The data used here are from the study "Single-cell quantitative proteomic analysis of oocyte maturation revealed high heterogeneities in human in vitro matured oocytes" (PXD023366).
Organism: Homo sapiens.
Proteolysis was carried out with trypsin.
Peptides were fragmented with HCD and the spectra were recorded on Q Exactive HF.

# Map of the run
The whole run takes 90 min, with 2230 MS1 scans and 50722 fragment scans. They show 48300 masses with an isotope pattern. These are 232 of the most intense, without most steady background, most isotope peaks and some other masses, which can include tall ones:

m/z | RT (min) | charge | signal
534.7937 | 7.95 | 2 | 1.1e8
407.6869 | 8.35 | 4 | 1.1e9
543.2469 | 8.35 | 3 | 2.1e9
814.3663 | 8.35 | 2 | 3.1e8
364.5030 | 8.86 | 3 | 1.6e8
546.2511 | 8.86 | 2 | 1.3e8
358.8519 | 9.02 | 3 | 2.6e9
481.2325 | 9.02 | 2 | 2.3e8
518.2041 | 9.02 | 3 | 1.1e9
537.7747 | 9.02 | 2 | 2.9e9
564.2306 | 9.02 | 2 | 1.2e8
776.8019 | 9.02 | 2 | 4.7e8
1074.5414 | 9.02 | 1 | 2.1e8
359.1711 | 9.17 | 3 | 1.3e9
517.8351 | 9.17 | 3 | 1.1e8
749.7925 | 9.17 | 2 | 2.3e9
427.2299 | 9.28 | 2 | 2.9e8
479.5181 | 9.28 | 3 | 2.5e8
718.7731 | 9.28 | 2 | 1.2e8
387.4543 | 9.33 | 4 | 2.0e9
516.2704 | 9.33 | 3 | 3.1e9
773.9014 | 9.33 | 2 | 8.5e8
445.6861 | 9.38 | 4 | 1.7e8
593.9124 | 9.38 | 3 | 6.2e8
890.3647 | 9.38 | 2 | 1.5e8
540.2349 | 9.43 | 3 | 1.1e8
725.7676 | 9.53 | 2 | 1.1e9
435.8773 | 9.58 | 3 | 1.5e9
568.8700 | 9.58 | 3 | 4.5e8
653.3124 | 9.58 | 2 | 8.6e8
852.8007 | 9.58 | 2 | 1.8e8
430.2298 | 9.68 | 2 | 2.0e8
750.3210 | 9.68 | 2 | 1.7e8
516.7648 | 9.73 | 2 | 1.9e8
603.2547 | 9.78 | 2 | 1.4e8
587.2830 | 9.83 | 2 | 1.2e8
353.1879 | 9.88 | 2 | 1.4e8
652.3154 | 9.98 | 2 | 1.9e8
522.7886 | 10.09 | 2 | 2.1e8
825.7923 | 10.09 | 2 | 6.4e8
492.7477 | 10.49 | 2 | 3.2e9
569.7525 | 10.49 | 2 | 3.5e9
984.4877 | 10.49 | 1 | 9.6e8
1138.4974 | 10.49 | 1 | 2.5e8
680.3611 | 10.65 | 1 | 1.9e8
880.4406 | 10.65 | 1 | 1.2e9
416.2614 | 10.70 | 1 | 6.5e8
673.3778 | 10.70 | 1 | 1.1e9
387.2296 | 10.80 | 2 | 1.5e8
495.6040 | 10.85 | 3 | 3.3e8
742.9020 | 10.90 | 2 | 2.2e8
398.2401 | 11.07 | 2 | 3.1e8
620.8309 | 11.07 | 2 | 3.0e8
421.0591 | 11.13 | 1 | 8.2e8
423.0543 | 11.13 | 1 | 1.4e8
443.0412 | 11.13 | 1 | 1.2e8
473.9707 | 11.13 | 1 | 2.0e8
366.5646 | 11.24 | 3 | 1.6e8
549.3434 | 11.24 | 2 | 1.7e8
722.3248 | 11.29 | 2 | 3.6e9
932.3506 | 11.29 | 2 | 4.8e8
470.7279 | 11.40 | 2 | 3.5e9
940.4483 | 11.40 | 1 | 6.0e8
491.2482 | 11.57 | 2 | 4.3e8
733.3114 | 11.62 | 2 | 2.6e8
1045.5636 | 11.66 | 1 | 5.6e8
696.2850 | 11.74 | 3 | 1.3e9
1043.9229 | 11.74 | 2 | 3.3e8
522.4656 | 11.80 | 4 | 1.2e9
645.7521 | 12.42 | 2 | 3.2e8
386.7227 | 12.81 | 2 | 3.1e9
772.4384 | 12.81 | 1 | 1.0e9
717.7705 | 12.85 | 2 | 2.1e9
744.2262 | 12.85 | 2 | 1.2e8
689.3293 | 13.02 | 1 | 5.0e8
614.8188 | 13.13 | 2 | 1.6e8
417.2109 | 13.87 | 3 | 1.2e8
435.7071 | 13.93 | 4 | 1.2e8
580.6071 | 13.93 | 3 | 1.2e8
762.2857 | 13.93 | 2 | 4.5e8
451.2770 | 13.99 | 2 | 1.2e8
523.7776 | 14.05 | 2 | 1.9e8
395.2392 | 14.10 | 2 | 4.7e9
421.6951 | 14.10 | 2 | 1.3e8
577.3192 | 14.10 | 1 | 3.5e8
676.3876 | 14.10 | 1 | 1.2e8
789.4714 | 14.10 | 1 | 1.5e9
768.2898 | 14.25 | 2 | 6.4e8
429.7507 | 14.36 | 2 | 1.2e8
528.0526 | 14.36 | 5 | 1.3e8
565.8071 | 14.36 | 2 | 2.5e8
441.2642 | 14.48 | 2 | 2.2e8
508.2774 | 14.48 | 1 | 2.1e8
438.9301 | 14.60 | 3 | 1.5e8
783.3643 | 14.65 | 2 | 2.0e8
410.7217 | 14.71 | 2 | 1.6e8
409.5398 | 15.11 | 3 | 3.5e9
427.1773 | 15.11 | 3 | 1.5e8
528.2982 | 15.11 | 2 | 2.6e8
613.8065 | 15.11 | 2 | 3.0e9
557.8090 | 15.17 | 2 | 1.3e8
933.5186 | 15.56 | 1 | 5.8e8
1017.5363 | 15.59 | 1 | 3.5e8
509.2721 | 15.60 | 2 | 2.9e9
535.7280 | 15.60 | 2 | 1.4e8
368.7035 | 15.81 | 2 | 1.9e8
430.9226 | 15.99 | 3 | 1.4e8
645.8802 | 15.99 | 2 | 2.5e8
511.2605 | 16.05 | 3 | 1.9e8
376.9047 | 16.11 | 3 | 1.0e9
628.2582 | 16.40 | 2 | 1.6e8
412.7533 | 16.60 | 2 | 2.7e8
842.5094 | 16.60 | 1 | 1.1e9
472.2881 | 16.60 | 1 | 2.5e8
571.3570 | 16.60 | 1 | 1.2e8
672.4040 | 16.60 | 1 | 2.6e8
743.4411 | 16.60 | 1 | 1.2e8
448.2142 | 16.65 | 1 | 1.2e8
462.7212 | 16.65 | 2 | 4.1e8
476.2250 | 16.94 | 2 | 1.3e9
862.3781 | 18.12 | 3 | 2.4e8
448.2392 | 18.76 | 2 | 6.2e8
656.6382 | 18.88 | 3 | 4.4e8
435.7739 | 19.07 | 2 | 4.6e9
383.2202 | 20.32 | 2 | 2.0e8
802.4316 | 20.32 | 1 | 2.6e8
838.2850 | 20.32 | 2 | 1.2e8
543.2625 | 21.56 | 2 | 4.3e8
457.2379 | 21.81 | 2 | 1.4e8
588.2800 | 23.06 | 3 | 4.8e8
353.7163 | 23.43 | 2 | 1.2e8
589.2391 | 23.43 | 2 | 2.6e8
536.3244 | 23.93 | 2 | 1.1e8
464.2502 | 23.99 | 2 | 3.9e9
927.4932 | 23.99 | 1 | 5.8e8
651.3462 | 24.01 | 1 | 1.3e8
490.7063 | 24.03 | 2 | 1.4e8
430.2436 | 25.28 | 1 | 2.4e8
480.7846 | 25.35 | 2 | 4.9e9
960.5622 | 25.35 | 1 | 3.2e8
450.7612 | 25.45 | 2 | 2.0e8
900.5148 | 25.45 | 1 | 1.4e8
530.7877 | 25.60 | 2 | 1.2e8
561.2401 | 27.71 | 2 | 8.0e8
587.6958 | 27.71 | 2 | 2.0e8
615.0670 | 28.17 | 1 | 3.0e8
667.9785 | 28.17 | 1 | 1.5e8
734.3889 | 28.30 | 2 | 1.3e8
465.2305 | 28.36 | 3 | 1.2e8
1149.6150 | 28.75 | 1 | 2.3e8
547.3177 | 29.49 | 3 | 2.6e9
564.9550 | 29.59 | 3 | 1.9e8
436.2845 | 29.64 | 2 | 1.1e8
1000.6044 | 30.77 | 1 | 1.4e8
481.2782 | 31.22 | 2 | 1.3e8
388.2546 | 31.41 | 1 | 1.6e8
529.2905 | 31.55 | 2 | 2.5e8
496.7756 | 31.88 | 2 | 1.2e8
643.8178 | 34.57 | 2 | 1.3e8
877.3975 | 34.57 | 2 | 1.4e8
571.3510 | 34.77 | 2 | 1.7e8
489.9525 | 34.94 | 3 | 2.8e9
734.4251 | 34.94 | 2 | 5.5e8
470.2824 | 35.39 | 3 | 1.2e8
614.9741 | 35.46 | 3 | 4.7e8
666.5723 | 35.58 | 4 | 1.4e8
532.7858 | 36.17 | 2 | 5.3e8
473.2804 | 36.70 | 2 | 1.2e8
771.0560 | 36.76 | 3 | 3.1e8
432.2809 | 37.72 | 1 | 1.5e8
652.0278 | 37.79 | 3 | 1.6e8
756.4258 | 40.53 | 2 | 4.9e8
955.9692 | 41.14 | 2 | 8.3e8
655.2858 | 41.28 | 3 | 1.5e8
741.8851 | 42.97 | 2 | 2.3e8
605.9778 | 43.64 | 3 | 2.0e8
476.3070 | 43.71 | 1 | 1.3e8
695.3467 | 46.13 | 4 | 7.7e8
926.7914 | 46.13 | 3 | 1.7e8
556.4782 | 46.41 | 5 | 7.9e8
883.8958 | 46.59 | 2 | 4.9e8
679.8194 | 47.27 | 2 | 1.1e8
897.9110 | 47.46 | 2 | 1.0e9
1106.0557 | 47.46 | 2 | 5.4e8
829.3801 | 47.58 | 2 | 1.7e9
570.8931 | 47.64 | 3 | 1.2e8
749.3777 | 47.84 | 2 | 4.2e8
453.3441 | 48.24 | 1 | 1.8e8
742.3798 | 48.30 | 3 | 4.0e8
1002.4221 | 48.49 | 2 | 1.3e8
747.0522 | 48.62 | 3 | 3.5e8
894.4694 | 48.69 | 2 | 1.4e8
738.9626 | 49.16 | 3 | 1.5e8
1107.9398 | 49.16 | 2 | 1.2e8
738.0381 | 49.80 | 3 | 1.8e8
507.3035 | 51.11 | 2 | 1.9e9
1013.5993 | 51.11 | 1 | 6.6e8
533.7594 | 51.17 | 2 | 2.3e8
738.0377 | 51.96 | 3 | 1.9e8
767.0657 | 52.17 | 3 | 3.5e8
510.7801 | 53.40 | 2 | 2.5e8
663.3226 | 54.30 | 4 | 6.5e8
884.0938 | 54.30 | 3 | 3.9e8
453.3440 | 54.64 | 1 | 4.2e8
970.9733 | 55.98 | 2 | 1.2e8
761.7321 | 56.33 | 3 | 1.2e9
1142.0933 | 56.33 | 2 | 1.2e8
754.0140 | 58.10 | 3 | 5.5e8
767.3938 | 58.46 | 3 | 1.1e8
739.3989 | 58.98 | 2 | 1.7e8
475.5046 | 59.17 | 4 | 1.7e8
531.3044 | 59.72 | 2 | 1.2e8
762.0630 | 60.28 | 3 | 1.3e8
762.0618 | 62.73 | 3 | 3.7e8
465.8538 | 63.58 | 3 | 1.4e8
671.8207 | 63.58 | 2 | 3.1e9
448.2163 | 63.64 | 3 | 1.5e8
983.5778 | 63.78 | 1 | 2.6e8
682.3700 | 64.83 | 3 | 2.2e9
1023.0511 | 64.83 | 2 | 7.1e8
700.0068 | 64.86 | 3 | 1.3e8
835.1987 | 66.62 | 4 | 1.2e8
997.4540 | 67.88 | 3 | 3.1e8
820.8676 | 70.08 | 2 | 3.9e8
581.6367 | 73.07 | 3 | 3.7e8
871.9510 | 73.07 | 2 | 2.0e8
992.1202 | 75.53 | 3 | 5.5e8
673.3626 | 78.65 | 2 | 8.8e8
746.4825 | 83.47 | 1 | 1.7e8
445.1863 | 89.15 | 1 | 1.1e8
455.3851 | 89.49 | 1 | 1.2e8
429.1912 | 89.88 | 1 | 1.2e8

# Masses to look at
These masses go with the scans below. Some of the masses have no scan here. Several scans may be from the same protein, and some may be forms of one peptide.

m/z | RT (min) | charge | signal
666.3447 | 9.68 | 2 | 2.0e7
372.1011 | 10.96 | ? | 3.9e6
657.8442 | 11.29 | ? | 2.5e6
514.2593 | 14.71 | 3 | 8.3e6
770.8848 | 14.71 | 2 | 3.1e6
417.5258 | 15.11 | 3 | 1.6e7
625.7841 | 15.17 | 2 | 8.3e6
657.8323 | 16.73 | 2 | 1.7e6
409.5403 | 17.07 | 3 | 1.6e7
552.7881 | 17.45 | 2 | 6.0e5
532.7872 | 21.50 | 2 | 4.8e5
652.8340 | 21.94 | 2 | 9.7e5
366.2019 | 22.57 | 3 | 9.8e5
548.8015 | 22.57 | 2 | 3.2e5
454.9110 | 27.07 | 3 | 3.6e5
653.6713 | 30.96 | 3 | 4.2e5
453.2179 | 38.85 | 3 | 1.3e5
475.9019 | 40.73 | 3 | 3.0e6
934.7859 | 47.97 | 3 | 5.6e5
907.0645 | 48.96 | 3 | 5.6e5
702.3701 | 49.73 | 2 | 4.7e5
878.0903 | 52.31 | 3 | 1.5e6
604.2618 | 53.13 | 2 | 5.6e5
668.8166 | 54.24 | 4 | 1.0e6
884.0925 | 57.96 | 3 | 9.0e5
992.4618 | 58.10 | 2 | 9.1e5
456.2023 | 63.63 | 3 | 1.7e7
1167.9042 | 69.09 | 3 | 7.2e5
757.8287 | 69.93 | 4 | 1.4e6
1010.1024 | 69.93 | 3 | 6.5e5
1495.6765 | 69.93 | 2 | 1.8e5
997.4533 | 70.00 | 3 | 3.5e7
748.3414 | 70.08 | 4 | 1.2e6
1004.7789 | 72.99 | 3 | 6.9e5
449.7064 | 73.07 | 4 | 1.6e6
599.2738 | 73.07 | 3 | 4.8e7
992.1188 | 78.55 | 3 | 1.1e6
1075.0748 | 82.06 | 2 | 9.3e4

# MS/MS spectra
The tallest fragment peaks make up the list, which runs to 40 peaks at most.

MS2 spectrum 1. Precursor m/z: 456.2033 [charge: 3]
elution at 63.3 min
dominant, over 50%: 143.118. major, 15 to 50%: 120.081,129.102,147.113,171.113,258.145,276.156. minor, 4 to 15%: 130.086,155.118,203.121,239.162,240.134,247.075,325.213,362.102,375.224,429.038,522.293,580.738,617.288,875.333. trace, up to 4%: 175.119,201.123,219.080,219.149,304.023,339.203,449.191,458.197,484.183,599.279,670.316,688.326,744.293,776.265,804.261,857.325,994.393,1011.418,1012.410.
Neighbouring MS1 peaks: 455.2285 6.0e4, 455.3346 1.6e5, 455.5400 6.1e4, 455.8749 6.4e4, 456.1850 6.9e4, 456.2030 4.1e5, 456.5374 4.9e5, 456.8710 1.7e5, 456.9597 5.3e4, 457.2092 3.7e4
Interpreted peaks: -
First choice: unassigned

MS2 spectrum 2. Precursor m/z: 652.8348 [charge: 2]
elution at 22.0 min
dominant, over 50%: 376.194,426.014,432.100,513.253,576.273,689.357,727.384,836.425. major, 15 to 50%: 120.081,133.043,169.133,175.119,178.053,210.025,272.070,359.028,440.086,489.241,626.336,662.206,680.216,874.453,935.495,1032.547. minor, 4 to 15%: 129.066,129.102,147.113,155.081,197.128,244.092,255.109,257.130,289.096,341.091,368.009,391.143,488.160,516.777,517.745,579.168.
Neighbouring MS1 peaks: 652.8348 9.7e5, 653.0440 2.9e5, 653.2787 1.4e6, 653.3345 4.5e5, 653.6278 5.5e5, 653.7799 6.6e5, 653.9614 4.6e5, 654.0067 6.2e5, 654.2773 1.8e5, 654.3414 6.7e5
Interpreted peaks: immonium F (120.081); b2 (129.066); y1 (175.119); b4-H2O (255.109); y4 (489.241); y9^2 (516.777); y5 (576.273); y6 (689.357); y7 (836.425); y8 (935.495); y9 (1032.547)
First choice: AGSGPVFLSGQER (prob. 0.99)
Protein: Nucleoplasmin-2 (NPM2, Q86SE8)

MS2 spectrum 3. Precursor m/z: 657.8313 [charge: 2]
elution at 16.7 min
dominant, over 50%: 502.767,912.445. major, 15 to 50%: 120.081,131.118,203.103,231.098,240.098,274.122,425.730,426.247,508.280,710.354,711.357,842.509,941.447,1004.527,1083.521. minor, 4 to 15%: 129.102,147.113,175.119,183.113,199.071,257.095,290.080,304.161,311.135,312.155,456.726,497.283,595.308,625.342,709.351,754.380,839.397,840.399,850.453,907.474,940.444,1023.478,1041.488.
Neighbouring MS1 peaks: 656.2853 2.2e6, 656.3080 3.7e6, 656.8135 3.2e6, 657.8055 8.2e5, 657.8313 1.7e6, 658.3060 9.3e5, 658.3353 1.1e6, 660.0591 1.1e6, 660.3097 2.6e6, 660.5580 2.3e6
Interpreted peaks: y1 (175.119); b2 (240.098); b3 (311.135); y8^2 (425.730); y4 (426.247); y5 (497.283); y10^2 (502.767); y6 (625.342); y8 (850.453); y9 (907.474); y10 (1004.527)
First choice: [Gln->pyro-Glu]-QQAPGPQQAPGPR (prob. 0.99)
Protein: Y-box-binding protein 2 (YBX2, Q9Y2T7)

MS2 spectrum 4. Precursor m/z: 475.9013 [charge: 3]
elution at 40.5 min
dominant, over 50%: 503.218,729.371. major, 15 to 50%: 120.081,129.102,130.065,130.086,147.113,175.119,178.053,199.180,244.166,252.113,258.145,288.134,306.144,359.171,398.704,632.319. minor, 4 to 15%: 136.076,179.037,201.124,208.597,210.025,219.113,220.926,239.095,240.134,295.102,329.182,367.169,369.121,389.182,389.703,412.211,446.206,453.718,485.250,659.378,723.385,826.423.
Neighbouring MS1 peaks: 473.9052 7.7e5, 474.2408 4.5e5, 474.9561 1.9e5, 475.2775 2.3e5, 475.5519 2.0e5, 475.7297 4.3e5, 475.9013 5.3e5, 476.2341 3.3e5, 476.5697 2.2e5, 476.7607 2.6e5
Interpreted peaks: immonium F (120.081); immonium Y (136.076); y1 (175.119); b3^2 (252.113); b6-NH3^2 (389.182); y3 (485.250); b3 (503.218); y4 (632.319); y5 (729.371); y6 (826.423)
First choice: RWC[Carbamidomethyl]PPPFFYR (prob. 0.99)
Protein: Y-box-binding protein 2 (YBX2, Q9Y2T7)

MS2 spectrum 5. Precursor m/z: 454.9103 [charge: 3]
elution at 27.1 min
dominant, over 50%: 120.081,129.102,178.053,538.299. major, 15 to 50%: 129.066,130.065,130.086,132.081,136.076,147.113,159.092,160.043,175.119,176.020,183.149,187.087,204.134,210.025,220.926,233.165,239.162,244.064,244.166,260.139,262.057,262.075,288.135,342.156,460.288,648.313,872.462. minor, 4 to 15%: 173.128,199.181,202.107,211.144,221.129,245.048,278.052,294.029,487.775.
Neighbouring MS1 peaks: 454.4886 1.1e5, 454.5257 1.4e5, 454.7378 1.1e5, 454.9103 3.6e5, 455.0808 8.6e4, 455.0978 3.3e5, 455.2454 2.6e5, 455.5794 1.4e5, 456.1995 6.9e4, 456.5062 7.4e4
Interpreted peaks: immonium F (120.081); y1-H2O (129.102); y1-NH3 (130.086); y1 (147.113); immonium W (159.092); y2 (204.134); a2 (260.139); b2 (288.135); y8^2 (487.775); y9^2 (538.299)
First choice: TWTFRPQLEGK (prob. 0.90)
Protein: Nucleoplasmin-2 (NPM2, Q86SE8)

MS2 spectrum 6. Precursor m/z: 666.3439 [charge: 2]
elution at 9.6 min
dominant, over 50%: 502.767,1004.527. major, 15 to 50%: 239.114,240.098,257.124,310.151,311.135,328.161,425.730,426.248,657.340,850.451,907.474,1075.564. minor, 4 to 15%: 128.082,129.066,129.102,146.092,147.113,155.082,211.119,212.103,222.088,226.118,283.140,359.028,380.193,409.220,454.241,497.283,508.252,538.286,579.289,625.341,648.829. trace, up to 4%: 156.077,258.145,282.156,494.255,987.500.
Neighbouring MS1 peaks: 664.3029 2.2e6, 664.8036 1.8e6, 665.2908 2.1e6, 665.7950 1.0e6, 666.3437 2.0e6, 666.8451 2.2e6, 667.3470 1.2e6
Compared with scan 3, the neutral mass is about 17.03 Da heavier. Recurring here: scan 3's y4, y5, y6, y8, y8^2, y9, y10 and y10^2. Shifted by that mass: that scan's b2 to 257.124, b3 to 328.161.
Interpreted peaks: int PG (155.082); int PQ (226.118); b2-H2O (239.114); b2-NH3 (240.098); b2 (257.124); int GPQ (283.140); b3-H2O (310.151); b3-NH3 (311.135); b3 (328.161); int PGPQ (380.193); y4-NH3 (409.220); y8^2 (425.730); y4 (426.248); y9^2 (454.241); y10-NH3^2 (494.255); y5 (497.283); y10^2 (502.767); int PGPQQ (508.252); y11^2 (538.286); b6 (579.289); y6 (625.341); prec-H2O^2 (657.340); y8 (850.451); y9 (907.474); y10-NH3 (987.500); y10 (1004.527); y11 (1075.564)
First choice: QQAPGPQQAPGPR (prob. 0.99)
Protein: Y-box-binding protein 2 (YBX2, Q9Y2T7)

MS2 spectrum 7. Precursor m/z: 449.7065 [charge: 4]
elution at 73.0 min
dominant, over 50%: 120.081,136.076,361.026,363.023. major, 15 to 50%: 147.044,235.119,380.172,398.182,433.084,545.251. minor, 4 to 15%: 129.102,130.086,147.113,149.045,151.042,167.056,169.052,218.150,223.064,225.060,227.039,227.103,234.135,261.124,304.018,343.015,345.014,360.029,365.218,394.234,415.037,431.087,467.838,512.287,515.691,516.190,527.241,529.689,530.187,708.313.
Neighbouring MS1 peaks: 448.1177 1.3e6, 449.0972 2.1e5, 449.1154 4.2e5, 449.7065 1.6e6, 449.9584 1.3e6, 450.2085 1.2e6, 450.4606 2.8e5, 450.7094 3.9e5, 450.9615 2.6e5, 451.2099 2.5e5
Interpreted peaks: immonium F (120.081); y1-H2O (129.102); y1-NH3 (130.086); immonium Y (136.076); y1 (147.113); y2 (218.150); b2 (235.119); int PY (261.124); y3 (365.218); b3-H2O (380.172); b3 (398.182); y4 (512.287); b4-H2O (527.241); b4 (545.251); b5 (708.313)
First choice: HPYFYAPELLFFAK plus an iron(III) ion in place of three protons (+52.911 Da), site not determined (prob. 0.90)
Protein: Albumin (ALB, P02768)

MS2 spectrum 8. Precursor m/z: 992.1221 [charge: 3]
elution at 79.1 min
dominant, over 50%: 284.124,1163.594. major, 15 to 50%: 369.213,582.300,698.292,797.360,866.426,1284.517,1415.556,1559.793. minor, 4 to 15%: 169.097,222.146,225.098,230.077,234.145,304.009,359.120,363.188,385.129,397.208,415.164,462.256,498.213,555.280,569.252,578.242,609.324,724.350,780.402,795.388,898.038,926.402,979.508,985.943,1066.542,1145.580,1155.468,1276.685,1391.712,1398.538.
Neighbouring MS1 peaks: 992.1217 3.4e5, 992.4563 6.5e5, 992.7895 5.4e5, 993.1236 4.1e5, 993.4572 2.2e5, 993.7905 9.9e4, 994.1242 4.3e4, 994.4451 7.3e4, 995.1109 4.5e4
Interpreted peaks: int PA (169.097); b2 (225.098); int ND (230.077); y2 (234.145); int PAD (284.124); int END (359.120); y3 (363.188); int PSLA (369.213); b3 (385.129); int PADL (397.208); int MPAD (415.164); y4 (462.256); b4 (498.213); int PSLAAD (555.280); b5 (569.252); b10^2 (578.242); y11^2 (582.300); y5 (609.324); b6 (698.292); y6 (724.350); y15^2 (780.402); y7 (795.388); b7 (797.360); y8 (866.426); b8 (926.402); y9 (979.508); y10 (1066.542); y11-H2O (1145.580); b10 (1155.468); y11 (1163.594); y12 (1276.685); b11 (1284.517); y13 (1391.712); b12-NH3 (1398.538); b12 (1415.556); y15 (1559.793)
First choice: SHC[Carbamidomethyl]IAEVENDEMPADLPSLAADFVESK (prob. 0.99)
Protein: Albumin (ALB, P02768)

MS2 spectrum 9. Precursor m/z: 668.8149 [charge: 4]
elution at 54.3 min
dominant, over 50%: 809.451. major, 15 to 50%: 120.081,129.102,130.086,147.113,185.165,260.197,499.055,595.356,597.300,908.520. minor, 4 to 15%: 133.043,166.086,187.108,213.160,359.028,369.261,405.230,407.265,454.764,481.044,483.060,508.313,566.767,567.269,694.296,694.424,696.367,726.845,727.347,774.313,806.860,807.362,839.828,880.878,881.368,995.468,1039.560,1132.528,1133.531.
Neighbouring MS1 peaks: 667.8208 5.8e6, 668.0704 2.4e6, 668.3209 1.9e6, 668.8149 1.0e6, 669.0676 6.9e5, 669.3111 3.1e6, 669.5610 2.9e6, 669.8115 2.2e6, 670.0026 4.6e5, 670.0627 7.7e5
Interpreted peaks: -
First choice: unidentified

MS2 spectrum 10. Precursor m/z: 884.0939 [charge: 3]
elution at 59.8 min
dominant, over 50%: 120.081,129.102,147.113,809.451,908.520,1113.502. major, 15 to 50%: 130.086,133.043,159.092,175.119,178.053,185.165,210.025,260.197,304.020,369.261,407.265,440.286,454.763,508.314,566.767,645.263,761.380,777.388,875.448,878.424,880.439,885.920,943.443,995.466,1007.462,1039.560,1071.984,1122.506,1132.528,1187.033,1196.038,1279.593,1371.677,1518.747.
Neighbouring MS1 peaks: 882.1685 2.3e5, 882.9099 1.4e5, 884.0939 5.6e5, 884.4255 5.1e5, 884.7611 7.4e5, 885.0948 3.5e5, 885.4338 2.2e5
Interpreted peaks: immonium F (120.081); y1-H2O (129.102); y1-NH3 (130.086); immonium C(cam) (133.043); y1 (147.113); a2 (185.165); y2 (260.197); b3 (369.261); y3 (407.265); b8^2 (454.763); y4 (508.314); y9^2 (566.767); b7 (809.451); prec-NH3^3 (878.424); y7 (880.439); b15^2 (885.920); b8 (908.520); y8 (995.466); b17^2 (1007.462); b9 (1039.560); b18^2 (1071.984); b19-H2O^2 (1113.502); b19^2 (1122.506); y9 (1132.528); b20-H2O^2 (1187.033); b20^2 (1196.038); y10 (1279.593); b12 (1371.677); b13 (1518.747)
First choice: LVRPEVDVMC[Carbamidomethyl]TAFHDNEETFLK (prob. 0.99)
Protein: Albumin (ALB, P02768)

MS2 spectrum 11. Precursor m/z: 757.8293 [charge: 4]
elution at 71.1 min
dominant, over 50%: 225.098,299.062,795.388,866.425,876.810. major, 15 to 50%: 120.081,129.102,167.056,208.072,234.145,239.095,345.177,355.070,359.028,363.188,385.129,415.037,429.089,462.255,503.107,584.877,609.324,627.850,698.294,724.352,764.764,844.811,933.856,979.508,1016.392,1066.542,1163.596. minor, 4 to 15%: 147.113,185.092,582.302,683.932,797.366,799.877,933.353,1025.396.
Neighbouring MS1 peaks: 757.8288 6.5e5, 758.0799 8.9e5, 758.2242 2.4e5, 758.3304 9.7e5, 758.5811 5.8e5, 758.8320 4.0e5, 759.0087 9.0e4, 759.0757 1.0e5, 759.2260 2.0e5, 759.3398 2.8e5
Against scan 8, the neutral mass is about 53.94 Da heavier. Recurring here: scan 8's y5, y6, y7, y8, y9, y10, y11 and y11^2.
Interpreted peaks: immonium F (120.081); y1-H2O (129.102); y1 (147.113); int PS (185.092); b2 (225.098); y2 (234.145); y3-H2O (345.177); y3 (363.188); b3 (385.129); y4 (462.255); y11^2 (582.302); y5 (609.324); b6 (698.294); y6 (724.352); y7 (795.388); b7 (797.366); y8 (866.425); b15^2 (876.810); b16^2 (933.353); b16^2 isotope (933.856); y9 (979.508); b18-H2O^2 (1016.392); b18^2 (1025.396); y10 (1066.542); y11 (1163.596)
First choice: SHC[Carbamidomethyl]IAEVENDEM[Oxidation]PADLPSLAADFVESK plus a calcium ion in place of two protons (+37.947 Da), site not determined (prob. 0.90)
Protein: Albumin (ALB, P02768)

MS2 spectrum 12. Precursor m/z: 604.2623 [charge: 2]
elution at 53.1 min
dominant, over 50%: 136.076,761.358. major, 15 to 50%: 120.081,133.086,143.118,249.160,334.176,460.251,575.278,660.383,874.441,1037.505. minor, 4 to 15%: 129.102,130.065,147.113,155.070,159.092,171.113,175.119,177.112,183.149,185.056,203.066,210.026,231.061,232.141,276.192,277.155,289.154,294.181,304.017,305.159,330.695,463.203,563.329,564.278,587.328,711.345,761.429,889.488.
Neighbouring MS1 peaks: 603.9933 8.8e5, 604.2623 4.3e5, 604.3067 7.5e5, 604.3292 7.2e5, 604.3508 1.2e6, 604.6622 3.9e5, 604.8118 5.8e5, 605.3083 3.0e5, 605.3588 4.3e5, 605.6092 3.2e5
Interpreted peaks: immonium F (120.081); y1-H2O (129.102); immonium Y (136.076); y1 (147.113); a2 (203.066); b2 (231.061); y2-NH3 (277.155); y2 (294.181); y5-H2O^2 (334.176)
First choice: DDEYDYLFK (prob. 0.90)
Protein: Ras-related protein Rab-11B (RAB11B, Q15907) (or a close relative)
Probably co-isolated: GIYLWDVEGR (2+), giving b2 (171.113); y1 (175.119); y2 (232.141); y4 (460.251); y5 (575.278); y6 (761.358); y7 (874.441); y8 (1037.505)

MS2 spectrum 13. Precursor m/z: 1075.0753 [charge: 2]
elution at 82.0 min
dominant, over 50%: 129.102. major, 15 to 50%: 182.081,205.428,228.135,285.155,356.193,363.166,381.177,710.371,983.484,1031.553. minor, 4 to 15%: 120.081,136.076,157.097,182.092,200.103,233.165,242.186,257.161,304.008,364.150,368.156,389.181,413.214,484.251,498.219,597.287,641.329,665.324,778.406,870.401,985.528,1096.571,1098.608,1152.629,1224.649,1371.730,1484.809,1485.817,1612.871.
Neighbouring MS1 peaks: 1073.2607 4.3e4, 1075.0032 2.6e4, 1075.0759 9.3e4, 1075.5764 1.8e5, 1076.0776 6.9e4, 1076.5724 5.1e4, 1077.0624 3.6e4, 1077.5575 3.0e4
Interpreted peaks: immonium F (120.081); immonium Y (136.076); y1 (182.081); int AGV (228.135); a2 (233.165); int GVQ (285.155); int AGVQ (356.193); y3-H2O (363.166); y3-NH3 (364.150); y3 (381.177); int PPSSE (498.219); int PPSSEV (597.287); y7 (665.324); y8 (778.406); b9 (985.528); b10 (1098.608); b12 (1371.730); b13 (1484.809); b13 isotope (1485.817); b15 (1612.871)
First choice: FLKPPSSEVLC[Carbamidomethyl]ILGAGVQAY (prob. 0.90)
Protein: Ketimine reductase mu-crystallin (CRYM, Q14894)

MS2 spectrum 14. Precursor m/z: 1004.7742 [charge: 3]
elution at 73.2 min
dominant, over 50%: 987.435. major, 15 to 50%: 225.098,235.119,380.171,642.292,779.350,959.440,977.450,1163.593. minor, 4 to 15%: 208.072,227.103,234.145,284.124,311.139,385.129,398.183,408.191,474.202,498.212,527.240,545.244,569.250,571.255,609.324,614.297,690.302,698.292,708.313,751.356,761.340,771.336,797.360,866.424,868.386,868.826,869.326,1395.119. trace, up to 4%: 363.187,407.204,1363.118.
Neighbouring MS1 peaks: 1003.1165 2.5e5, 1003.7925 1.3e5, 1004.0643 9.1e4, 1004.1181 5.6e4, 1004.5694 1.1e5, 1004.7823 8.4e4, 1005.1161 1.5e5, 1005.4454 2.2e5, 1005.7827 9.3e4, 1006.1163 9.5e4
Interpreted peaks: b2 (225.098); y2 (234.145); int PAD (284.124); y3 (363.187); b3 (385.129); int C[Carbamidomethyl]IAE (474.202); b4 (498.212); b5 (569.250); y5 (609.324); b6 (698.292); b7-H2O (779.350); b7 (797.360); y8 (866.424); b15^2 (868.826); b15^2 isotope (869.326); y11 (1163.593)
First choice: SHC[Carbamidomethyl]IAEVENDEMPADLPSLAADFVESK + a potassium ion in place of a proton (+37.956 Da) (site open) (prob. 0.40)
Protein: Albumin (ALB, P02768), if the peptide is right

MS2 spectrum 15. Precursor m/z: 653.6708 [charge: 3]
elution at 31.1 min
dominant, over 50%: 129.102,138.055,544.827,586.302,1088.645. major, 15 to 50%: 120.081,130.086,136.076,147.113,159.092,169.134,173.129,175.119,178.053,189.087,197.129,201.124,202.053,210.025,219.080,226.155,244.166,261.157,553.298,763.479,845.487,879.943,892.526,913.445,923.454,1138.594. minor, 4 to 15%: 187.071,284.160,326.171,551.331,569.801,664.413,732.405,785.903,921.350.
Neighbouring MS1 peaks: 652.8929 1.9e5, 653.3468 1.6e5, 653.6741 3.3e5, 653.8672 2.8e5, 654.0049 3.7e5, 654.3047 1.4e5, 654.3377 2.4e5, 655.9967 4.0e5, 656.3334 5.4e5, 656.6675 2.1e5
Interpreted peaks: y1-H2O (129.102); y1-NH3 (130.086); y1 (147.113); a2 (173.129); b2 (201.124); y2 (261.157); b3-H2O (284.160); int PKPTE (553.298); y10^2 (569.801); y5 (586.302); y14^2 (785.903); y16^2 (879.943); y8 (913.445); y17^2 (923.454); y10 (1138.594)
First choice: LSTSTMSLPKPTEPPMNK (prob. 0.90)
Protein: MAP7 domain-containing protein 2 (MAP7D2, Q96T17)
Probably co-isolated: AM[Oxidation]PVEVLGHLPK (2+), giving b2 (219.080); y2 (244.166); y5 (551.331); y6 (664.413); y7 (763.479); y8 (892.526); y10 (1088.645)

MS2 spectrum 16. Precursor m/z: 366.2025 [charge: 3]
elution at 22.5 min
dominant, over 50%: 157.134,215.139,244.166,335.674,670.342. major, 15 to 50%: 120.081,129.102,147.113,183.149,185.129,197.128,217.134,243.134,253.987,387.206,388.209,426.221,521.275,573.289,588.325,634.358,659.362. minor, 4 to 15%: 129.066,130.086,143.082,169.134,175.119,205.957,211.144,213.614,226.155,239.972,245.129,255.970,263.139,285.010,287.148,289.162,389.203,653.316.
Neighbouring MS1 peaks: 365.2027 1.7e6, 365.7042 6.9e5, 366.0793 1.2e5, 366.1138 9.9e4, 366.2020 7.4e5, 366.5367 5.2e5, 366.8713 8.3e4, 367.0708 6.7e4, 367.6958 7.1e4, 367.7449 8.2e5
Interpreted peaks: immonium F (120.081); a2 (157.134); y1 (175.119); int IP-CO (183.149); b2 (185.129); int IP (211.144); y3^2 (213.614); int LE-CO (215.139); int PF-CO (217.134); int LE (243.134); int PF (245.129); y4^2 (287.148); y2 (289.162); y5^2 (335.674); y3 (426.221); y4 (573.289); y5-NH3 (653.316); y5 (670.342)
First choice: ALEIPFHNR (prob. 0.99)
Protein: Probable inactive 1-aminocyclopropane-1-carboxylate synthase-like protein 2 (ACCSL, Q4AC99)

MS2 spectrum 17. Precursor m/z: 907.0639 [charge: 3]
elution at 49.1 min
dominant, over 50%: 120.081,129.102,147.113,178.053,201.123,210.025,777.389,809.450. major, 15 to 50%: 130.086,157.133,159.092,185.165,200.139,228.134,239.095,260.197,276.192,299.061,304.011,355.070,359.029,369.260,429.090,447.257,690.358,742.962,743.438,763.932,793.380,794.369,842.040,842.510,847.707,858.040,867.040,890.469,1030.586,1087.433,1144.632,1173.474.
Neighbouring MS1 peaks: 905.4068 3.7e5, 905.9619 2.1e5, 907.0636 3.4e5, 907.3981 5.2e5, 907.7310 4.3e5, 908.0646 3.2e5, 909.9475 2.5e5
Interpreted peaks: immonium F (120.081); y1-H2O (129.102); y1-NH3 (130.086); y1 (147.113); a2 (185.165); y2 (260.197); b3 (369.260)
First choice: LVRPEVDVM[Oxidation]C[Carbamidomethyl]TAFHDNEETFLK, carrying an iron(III) ion in place of three protons (+52.911 Da) at an undetermined site (prob. 0.25)
Protein: Albumin (ALB, P02768), if the peptide is right

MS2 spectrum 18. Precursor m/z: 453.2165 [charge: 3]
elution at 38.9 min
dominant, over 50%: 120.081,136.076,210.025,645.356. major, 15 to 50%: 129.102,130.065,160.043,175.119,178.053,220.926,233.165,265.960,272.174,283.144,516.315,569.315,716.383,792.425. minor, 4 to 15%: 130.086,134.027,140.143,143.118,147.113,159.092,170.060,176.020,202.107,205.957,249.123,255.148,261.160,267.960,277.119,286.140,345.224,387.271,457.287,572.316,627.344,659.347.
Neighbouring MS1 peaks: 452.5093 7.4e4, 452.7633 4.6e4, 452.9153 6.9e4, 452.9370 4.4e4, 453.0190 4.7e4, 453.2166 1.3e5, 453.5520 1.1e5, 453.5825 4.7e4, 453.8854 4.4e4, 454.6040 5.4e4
Interpreted peaks: immonium F (120.081); immonium Y (136.076); y1 (175.119); a2 (283.144); y3 (345.224); y5 (569.315); y6 (716.383)
First choice: YFEAMFSHGLR (prob. 0.90)
Protein: Kelch-like protein 25 (KLHL25, Q9H0H3)

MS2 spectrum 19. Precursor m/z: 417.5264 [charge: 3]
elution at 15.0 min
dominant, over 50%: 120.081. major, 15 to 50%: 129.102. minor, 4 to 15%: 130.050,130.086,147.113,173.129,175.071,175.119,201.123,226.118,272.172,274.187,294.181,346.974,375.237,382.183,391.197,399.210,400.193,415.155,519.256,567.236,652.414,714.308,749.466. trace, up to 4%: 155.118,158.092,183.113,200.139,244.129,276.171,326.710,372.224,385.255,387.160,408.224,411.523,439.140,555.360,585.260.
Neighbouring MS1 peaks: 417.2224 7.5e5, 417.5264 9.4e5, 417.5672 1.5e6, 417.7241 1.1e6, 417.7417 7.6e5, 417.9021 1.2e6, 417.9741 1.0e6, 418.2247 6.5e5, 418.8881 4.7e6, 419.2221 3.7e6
Interpreted peaks: immonium F (120.081); y1-H2O (129.102); y1-NH3 (130.086); y1 (147.113); b2 (276.171); y2 (294.181); a3 (387.160); y3-NH3 (391.197); y3 (408.224); prec-H2O^3 (411.523); b3 (415.155); int D[Cation:Al]LGE (439.140); y4-H2O (519.256); b5 (585.260); b6 (714.308)
First choice: FKDLGEENFK, carrying an aluminium ion in place of three protons (+23.958 Da) at an undetermined site (prob. 0.90)
Protein: Albumin (ALB, P02768)

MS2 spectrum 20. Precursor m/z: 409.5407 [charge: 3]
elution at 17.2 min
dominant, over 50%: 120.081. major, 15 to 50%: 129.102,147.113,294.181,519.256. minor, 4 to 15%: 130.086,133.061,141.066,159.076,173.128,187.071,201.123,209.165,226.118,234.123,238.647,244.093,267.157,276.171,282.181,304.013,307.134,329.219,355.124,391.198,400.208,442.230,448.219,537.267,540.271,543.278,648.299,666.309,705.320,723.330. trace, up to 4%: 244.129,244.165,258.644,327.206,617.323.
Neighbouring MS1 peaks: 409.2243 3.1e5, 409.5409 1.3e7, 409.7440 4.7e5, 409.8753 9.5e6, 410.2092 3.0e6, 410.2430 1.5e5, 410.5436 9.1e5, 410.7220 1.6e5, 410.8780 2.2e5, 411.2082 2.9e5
Compared with scan 19, this peptide measures about 23.96 Da lighter. Shared peaks include scan 19's b2, y1 and y2. Moved by the same mass: scan 19's b3 to 391.198.
Interpreted peaks: immonium F (120.081); y1-H2O (129.102); y1-NH3 (130.086); y1 (147.113); int GE-CO (159.076); int GE (187.071); int EN (244.093); b4-NH3^2 (244.129); b2 (276.171); y2 (294.181); b3 (391.198); y4-H2O (519.256); y4 (537.267); y9^2 (540.271); y5-H2O (648.299); y5 (666.309); y6-H2O (705.320); y6 (723.330)
First choice: FKDLGEENFK (prob. 0.99)
Protein: Albumin (ALB, P02768)

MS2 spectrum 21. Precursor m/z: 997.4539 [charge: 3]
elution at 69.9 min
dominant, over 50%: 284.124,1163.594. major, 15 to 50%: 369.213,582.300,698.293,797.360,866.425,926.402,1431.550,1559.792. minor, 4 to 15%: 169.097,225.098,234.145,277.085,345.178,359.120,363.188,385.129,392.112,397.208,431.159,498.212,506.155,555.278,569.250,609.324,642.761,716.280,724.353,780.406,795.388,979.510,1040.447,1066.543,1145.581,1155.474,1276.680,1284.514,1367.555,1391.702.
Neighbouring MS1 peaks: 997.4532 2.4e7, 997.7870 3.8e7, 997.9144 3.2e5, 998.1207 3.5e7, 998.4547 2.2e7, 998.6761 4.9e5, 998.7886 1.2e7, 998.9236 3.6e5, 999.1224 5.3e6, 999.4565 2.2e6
Compared with scan 8, this peptide measures about 16.00 Da heavier. Shared peaks include that scan's y9, y10, y11, y11^2, y12, y13, y15 and y15^2. Shifted by that mass: that scan's b12 to 1431.550.
Interpreted peaks: int PA (169.097); b2 (225.098); y2 (234.145); int EM[Oxidation] (277.085); int PAD (284.124); y3-H2O (345.178); int END (359.120); y3 (363.188); int PSLA (369.213); b3 (385.129); int DEM[Oxidation] (392.112); int PADL (397.208); int M[Oxidation]PAD (431.159); b4 (498.212); int NDEM[Oxidation] (506.155); int PSLAAD (555.278); b5 (569.250); y11^2 (582.300); y5 (609.324); b11^2 (642.761); b6 (698.293); b12^2 (716.280); y6 (724.353); y15^2 (780.406); y7 (795.388); b7 (797.360); y8 (866.425); b8 (926.402); y9 (979.510); b9 (1040.447); y10 (1066.543); y11-H2O (1145.581); b10 (1155.474); y11 (1163.594); y12 (1276.680); b11 (1284.514); b12-CH4SO (1367.555); y13 (1391.702); b12 (1431.550); y15 (1559.792)
First choice: SHC[Carbamidomethyl]IAEVENDEM[Oxidation]PADLPSLAADFVESK (prob. 0.99)
Protein: Albumin (ALB, P02768)

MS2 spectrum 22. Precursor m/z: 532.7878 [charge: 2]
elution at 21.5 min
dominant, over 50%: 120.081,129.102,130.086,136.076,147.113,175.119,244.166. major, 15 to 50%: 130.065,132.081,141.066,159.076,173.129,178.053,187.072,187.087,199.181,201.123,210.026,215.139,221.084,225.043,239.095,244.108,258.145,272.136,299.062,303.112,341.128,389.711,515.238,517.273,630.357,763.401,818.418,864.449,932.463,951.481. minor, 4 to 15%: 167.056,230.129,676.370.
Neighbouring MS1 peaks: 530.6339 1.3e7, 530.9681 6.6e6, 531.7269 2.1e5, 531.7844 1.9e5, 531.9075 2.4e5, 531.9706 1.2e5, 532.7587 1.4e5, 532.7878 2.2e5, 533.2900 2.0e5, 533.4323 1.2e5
Compared with scan 15, the neutral mass is about 894.43 Da lighter. Shared peaks include that scan's b2 and y1. Moved by the same mass: scan 15's y10 to 244.166 (y2 here).
Interpreted peaks: y1-H2O (129.102); y1-NH3 (130.086); y1 (147.113); a2 (173.129); b2 (201.123); y2 (244.166); y6 (676.370); y7 (763.401); y8 (864.449); y9 (951.481)
First choice: LSTSTMSLPK (prob. 0.99)
Protein: MAP7 domain-containing protein 2 (MAP7D2, Q96T17)

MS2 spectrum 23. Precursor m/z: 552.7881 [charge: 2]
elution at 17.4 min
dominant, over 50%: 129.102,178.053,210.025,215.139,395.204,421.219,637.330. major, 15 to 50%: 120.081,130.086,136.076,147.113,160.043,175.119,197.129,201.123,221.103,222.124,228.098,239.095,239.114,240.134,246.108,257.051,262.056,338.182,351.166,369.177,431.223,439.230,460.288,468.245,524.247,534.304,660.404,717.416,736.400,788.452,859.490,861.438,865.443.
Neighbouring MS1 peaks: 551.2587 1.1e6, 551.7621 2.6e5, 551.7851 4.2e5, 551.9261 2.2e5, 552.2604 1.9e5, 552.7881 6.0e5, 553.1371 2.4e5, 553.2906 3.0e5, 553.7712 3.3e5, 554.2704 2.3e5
Interpreted peaks: immonium Y (136.076); y1 (175.119); b2-H2O (222.124); b2 (240.134); y2 (338.182); b3-H2O (351.166); b3 (369.177); y3 (395.204); b4 (468.245); y4 (524.247); y5 (637.330); y6 (736.400); y7 (865.443)
First choice: [Gln->pyro-Glu]-QKEVIEGYR (prob. 0.99)
Protein: Transforming acidic coiled-coil-containing protein 3 (TACC3, Q9Y6A5)

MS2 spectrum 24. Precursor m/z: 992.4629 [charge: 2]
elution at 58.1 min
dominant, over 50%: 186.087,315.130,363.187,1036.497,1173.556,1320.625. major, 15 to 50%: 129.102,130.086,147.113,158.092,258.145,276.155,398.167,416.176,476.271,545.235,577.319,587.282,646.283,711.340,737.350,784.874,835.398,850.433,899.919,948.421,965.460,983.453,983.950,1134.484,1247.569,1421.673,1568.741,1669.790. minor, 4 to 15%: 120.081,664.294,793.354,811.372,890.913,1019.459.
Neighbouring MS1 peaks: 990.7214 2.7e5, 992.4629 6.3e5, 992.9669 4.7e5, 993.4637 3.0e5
Interpreted peaks: immonium F (120.081); y1-H2O (129.102); y1-NH3 (130.086); y1 (147.113); a2 (158.092); b2 (186.087); y2-H2O (258.145); y2 (276.155); b3 (315.130); y3 (363.187); b4-H2O (398.167); b4 (416.176); y4 (476.271); b5-H2O (545.235); y5 (577.319); y10^2 (587.282); b6-H2O (646.283); b6 (664.294); y12^2 (711.340); y6 (737.350); y13^2 (784.874); b7-H2O (793.354); y14^2 (835.398); y7 (850.433); y15-H2O^2 (890.913); y15^2 (899.919); b8 (948.421); y8 (965.460); prec-H2O^2 (983.453); prec-NH3^2 (983.950); b9 (1019.459); y9 (1036.497); b10 (1134.484); y10 (1173.556); b11 (1247.569); y11 (1320.625); y12 (1421.673); y13 (1568.741); y14 (1669.790)
First choice: NAETFTFHADIC[Carbamidomethyl]TLSEK (prob. 0.99)
Protein: Albumin (ALB, P02768)

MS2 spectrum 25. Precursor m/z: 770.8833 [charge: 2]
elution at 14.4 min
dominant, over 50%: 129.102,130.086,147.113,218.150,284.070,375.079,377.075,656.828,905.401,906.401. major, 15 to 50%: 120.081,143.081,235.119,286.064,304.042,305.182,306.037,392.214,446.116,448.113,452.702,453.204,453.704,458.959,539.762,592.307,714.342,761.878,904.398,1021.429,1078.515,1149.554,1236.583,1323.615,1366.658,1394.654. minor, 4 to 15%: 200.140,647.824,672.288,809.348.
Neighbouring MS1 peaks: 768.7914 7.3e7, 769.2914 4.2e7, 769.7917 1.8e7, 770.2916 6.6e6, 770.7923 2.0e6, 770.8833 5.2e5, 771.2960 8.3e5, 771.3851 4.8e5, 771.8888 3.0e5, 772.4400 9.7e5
Interpreted peaks: y1-H2O (129.102); y1-NH3 (130.086); y1 (147.113); y2-H2O (200.140); y2 (218.150); y3 (305.182); y4 (392.214); b9^2 (539.762); y11^2 (592.307); y12-H2O^2 (647.824); y12^2 (656.828); y13^2 (714.342); prec-H2O^2 (761.878); b9 (1078.515); b10 (1149.554); b11 (1236.583); b12 (1323.615); a13 (1366.658); b13 (1394.654)
First choice: LDELRDEGKASSAK and a sodium ion in place of a proton (+21.982 Da), position not fixed by the fragments (prob. 0.90)
Protein: Albumin (ALB, P02768)

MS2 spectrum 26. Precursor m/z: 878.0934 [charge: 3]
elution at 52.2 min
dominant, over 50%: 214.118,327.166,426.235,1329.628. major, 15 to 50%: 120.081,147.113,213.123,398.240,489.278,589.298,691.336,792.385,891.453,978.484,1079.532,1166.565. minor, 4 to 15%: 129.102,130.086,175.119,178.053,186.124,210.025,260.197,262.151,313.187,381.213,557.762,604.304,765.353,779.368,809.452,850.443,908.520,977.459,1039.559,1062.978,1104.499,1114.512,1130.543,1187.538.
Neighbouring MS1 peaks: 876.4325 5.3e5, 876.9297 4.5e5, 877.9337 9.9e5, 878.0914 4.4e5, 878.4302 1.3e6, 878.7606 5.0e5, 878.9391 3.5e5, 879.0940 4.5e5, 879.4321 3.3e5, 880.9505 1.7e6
Interpreted peaks: immonium F (120.081); y1-H2O (129.102); y1-NH3 (130.086); y1 (147.113); y2 (260.197); y9^2 (557.762); b7 (809.452); b8 (908.520); y8 (977.459); b9 (1039.559); b18^2 (1062.978); b19-H2O^2 (1104.499); y9 (1114.512)
First choice: LVRPEVDVMC[Carbamidomethyl]TAFHD[Dehydrated]NEETFLK (prob. 0.15); or LVRPEVDVMC[Carbamidomethyl]TAFHDNE[Dehydrated]ETFLK (prob. 0.10); or LVRPEVDVMC[Carbamidomethyl]TAFHDNEE[Dehydrated]TFLK (prob. 0.10)
The doubt is over which residue is modified.
Protein: Albumin (ALB, P02768), if the peptide is right

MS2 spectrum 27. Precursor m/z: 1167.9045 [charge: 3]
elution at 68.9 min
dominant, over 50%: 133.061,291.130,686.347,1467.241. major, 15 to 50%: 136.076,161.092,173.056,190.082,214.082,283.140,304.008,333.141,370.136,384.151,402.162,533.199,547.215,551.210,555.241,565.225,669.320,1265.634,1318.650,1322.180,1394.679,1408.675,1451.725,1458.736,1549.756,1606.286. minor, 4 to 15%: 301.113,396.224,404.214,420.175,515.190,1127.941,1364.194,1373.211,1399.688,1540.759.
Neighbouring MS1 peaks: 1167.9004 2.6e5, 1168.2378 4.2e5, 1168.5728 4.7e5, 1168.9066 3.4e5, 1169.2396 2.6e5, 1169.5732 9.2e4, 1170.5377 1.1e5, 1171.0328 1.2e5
Interpreted peaks: -
First choice: no confident match

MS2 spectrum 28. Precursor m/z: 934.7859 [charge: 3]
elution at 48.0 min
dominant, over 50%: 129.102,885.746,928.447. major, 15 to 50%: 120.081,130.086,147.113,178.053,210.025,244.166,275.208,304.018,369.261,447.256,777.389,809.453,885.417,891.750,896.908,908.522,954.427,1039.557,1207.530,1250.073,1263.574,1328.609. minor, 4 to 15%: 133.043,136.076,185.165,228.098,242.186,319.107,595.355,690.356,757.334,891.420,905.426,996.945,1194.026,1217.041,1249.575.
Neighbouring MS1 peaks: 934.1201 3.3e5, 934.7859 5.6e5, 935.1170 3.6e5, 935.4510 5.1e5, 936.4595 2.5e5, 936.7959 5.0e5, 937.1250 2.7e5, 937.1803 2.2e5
Interpreted peaks: immonium F (120.081); y1-H2O (129.102); y1-NH3 (130.086); immonium C(cam) (133.043); y1 (147.113); a2 (185.165); y2 (275.208); b3 (369.261); b5 (595.355); b7 (809.453); b8 (908.522); b9 (1039.557); b22^2 (1328.609)
First choice: LVRPEVDVMC[Carbamidomethyl]TAFHDNEETFLKK + an aluminium ion in place of three protons (+23.958 Da) (site open) (prob. 0.40)
Protein: Albumin (ALB, P02768), if the peptide is right

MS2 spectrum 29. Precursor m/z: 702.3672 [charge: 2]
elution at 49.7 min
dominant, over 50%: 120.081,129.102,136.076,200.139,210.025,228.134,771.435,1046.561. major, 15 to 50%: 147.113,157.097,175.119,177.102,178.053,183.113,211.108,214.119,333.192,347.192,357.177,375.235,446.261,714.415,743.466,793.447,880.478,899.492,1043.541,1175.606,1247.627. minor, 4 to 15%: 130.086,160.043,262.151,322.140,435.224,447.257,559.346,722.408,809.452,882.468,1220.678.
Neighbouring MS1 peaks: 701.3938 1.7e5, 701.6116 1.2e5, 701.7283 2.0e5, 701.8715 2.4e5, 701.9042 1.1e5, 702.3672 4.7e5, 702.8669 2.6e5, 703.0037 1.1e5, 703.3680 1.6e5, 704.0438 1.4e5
Interpreted peaks: immonium F (120.081); a2 (129.102); y1-NH3 (130.086); immonium Y (136.076); y1 (147.113); b2 (157.097); b3 (214.119); int YSA (322.140); y3 (347.192); int SAYL (435.224); y4 (446.261); int AYLV (447.257); y5 (559.346); y6 (722.408); y7 (793.447); y8 (880.478); y9 (1043.541); y11 (1247.627)
First choice: GVGFYSAYLVAEK (prob. 0.99)
Protein: Heat shock protein HSP 90-alpha (HSP90AA1, P07900) (or a close relative)

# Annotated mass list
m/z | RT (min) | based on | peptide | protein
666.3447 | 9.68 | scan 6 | QQAPGPQQAPGPR | YBX2
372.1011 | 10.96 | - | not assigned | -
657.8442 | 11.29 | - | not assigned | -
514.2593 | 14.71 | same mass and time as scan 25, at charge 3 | LDELRDEGKASSAK with a sodium ion in place of a proton (+21.982 Da) (unlocalised) | ALB
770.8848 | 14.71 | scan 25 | LDELRDEGKASSAK with a sodium ion in place of a proton (+21.982 Da); the site is not settled | ALB
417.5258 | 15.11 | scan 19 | FKDLGEENFK plus an aluminium ion in place of three protons (+23.958 Da), site not determined | ALB
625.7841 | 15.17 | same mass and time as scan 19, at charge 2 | FKDLGEENFK, carrying an aluminium ion in place of three protons (+23.958 Da) at an undetermined site | ALB
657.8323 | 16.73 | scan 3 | [Gln->pyro-Glu]-QQAPGPQQAPGPR | YBX2
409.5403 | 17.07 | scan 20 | FKDLGEENFK | ALB
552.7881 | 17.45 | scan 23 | [Gln->pyro-Glu]-QKEVIEGYR | TACC3
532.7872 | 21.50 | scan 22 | LSTSTMSLPK | MAP7D2
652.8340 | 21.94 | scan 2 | AGSGPVFLSGQER | NPM2
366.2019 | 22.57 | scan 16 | ALEIPFHNR | ACCSL
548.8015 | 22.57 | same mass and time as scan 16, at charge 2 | ALEIPFHNR | ACCSL
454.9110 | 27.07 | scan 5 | TWTFRPQLEGK | NPM2
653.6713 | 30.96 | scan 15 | LSTSTMSLPKPTEPPMNK | MAP7D2
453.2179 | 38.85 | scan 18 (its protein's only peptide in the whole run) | YFEAMFSHGLR | KLHL25 (rests on one peptide)
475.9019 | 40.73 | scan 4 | RWC[Carbamidomethyl]PPPFFYR | YBX2
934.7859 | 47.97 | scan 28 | LVRPEVDVMC[Carbamidomethyl]TAFHDNEETFLKK and an aluminium ion in place of three protons (+23.958 Da), position not fixed by the fragments (only a guess) | ALB, if the peptide is right
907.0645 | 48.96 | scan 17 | LVRPEVDVM[Oxidation]C[Carbamidomethyl]TAFHDNEETFLK with an iron(III) ion in place of three protons (+52.911 Da) (unlocalised) (only a guess) | ALB, if the peptide is right
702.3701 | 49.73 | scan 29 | GVGFYSAYLVAEK | HSP90AA1 (or a close relative)
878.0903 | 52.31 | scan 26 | LVRPEVDVMC[Carbamidomethyl]TAFHD[Dehydrated]NEETFLK (only a guess) | ALB, if the peptide is right
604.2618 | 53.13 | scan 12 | DDEYDYLFK | RAB11B (or a close relative)
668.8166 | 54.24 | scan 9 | not assigned | -
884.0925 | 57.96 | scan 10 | LVRPEVDVMC[Carbamidomethyl]TAFHDNEETFLK | ALB
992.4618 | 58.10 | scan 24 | NAETFTFHADIC[Carbamidomethyl]TLSEK | ALB
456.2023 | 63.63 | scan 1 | not assigned | -
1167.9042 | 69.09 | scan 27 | not assigned | -
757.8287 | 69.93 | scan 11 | SHC[Carbamidomethyl]IAEVENDEM[Oxidation]PADLPSLAADFVESK with a calcium ion in place of two protons (+37.947 Da) (unlocalised) | ALB
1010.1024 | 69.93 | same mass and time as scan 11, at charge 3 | SHC[Carbamidomethyl]IAEVENDEM[Oxidation]PADLPSLAADFVESK with a calcium ion in place of two protons (+37.947 Da) (unlocalised) | ALB
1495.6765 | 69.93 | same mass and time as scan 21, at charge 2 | SHC[Carbamidomethyl]IAEVENDEM[Oxidation]PADLPSLAADFVESK | ALB
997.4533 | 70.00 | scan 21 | SHC[Carbamidomethyl]IAEVENDEM[Oxidation]PADLPSLAADFVESK | ALB
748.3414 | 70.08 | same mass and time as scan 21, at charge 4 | SHC[Carbamidomethyl]IAEVENDEM[Oxidation]PADLPSLAADFVESK | ALB
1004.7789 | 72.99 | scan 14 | SHC[Carbamidomethyl]IAEVENDEMPADLPSLAADFVESK and a potassium ion in place of a proton (+37.956 Da), position not fixed by the fragments (only a guess) | ALB, if the peptide is right
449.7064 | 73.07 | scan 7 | HPYFYAPELLFFAK plus an iron(III) ion in place of three protons (+52.911 Da), site not determined | ALB
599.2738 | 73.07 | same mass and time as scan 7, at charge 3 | HPYFYAPELLFFAK with an iron(III) ion in place of three protons (+52.911 Da); the site is not settled | ALB
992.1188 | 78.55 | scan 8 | SHC[Carbamidomethyl]IAEVENDEMPADLPSLAADFVESK | ALB
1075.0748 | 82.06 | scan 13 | FLKPPSSEVLC[Carbamidomethyl]ILGAGVQAY | CRYM

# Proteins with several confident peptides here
- Scans 2 and 5: 2 peptides of Nucleoplasmin-2 (NPM2, Q86SE8). These scans cover residues 29-39 and 108-120 of its 214 residues.
- Scans 3, 4 and 6: 2 peptides of Y-box-binding protein 2 (YBX2, Q9Y2T7). These scans cover residues 222-231 and 330-342 of its 364 residues.
- Scans 7, 8, 10, 11, 19, 20, 21, 24 and 25: 6 peptides of Albumin (ALB, P02768). These scans cover residues 35-44, 139-160, 170-183, 206-219, 311-337 and 527-543 of its 609 residues. Scans 14, 17, 26 and 28 may belong here too.
- Scans 15 and 22: 2 peptides of MAP7 domain-containing protein 2 (MAP7D2, Q96T17). These scans cover residues 166-183 of its 732 residues.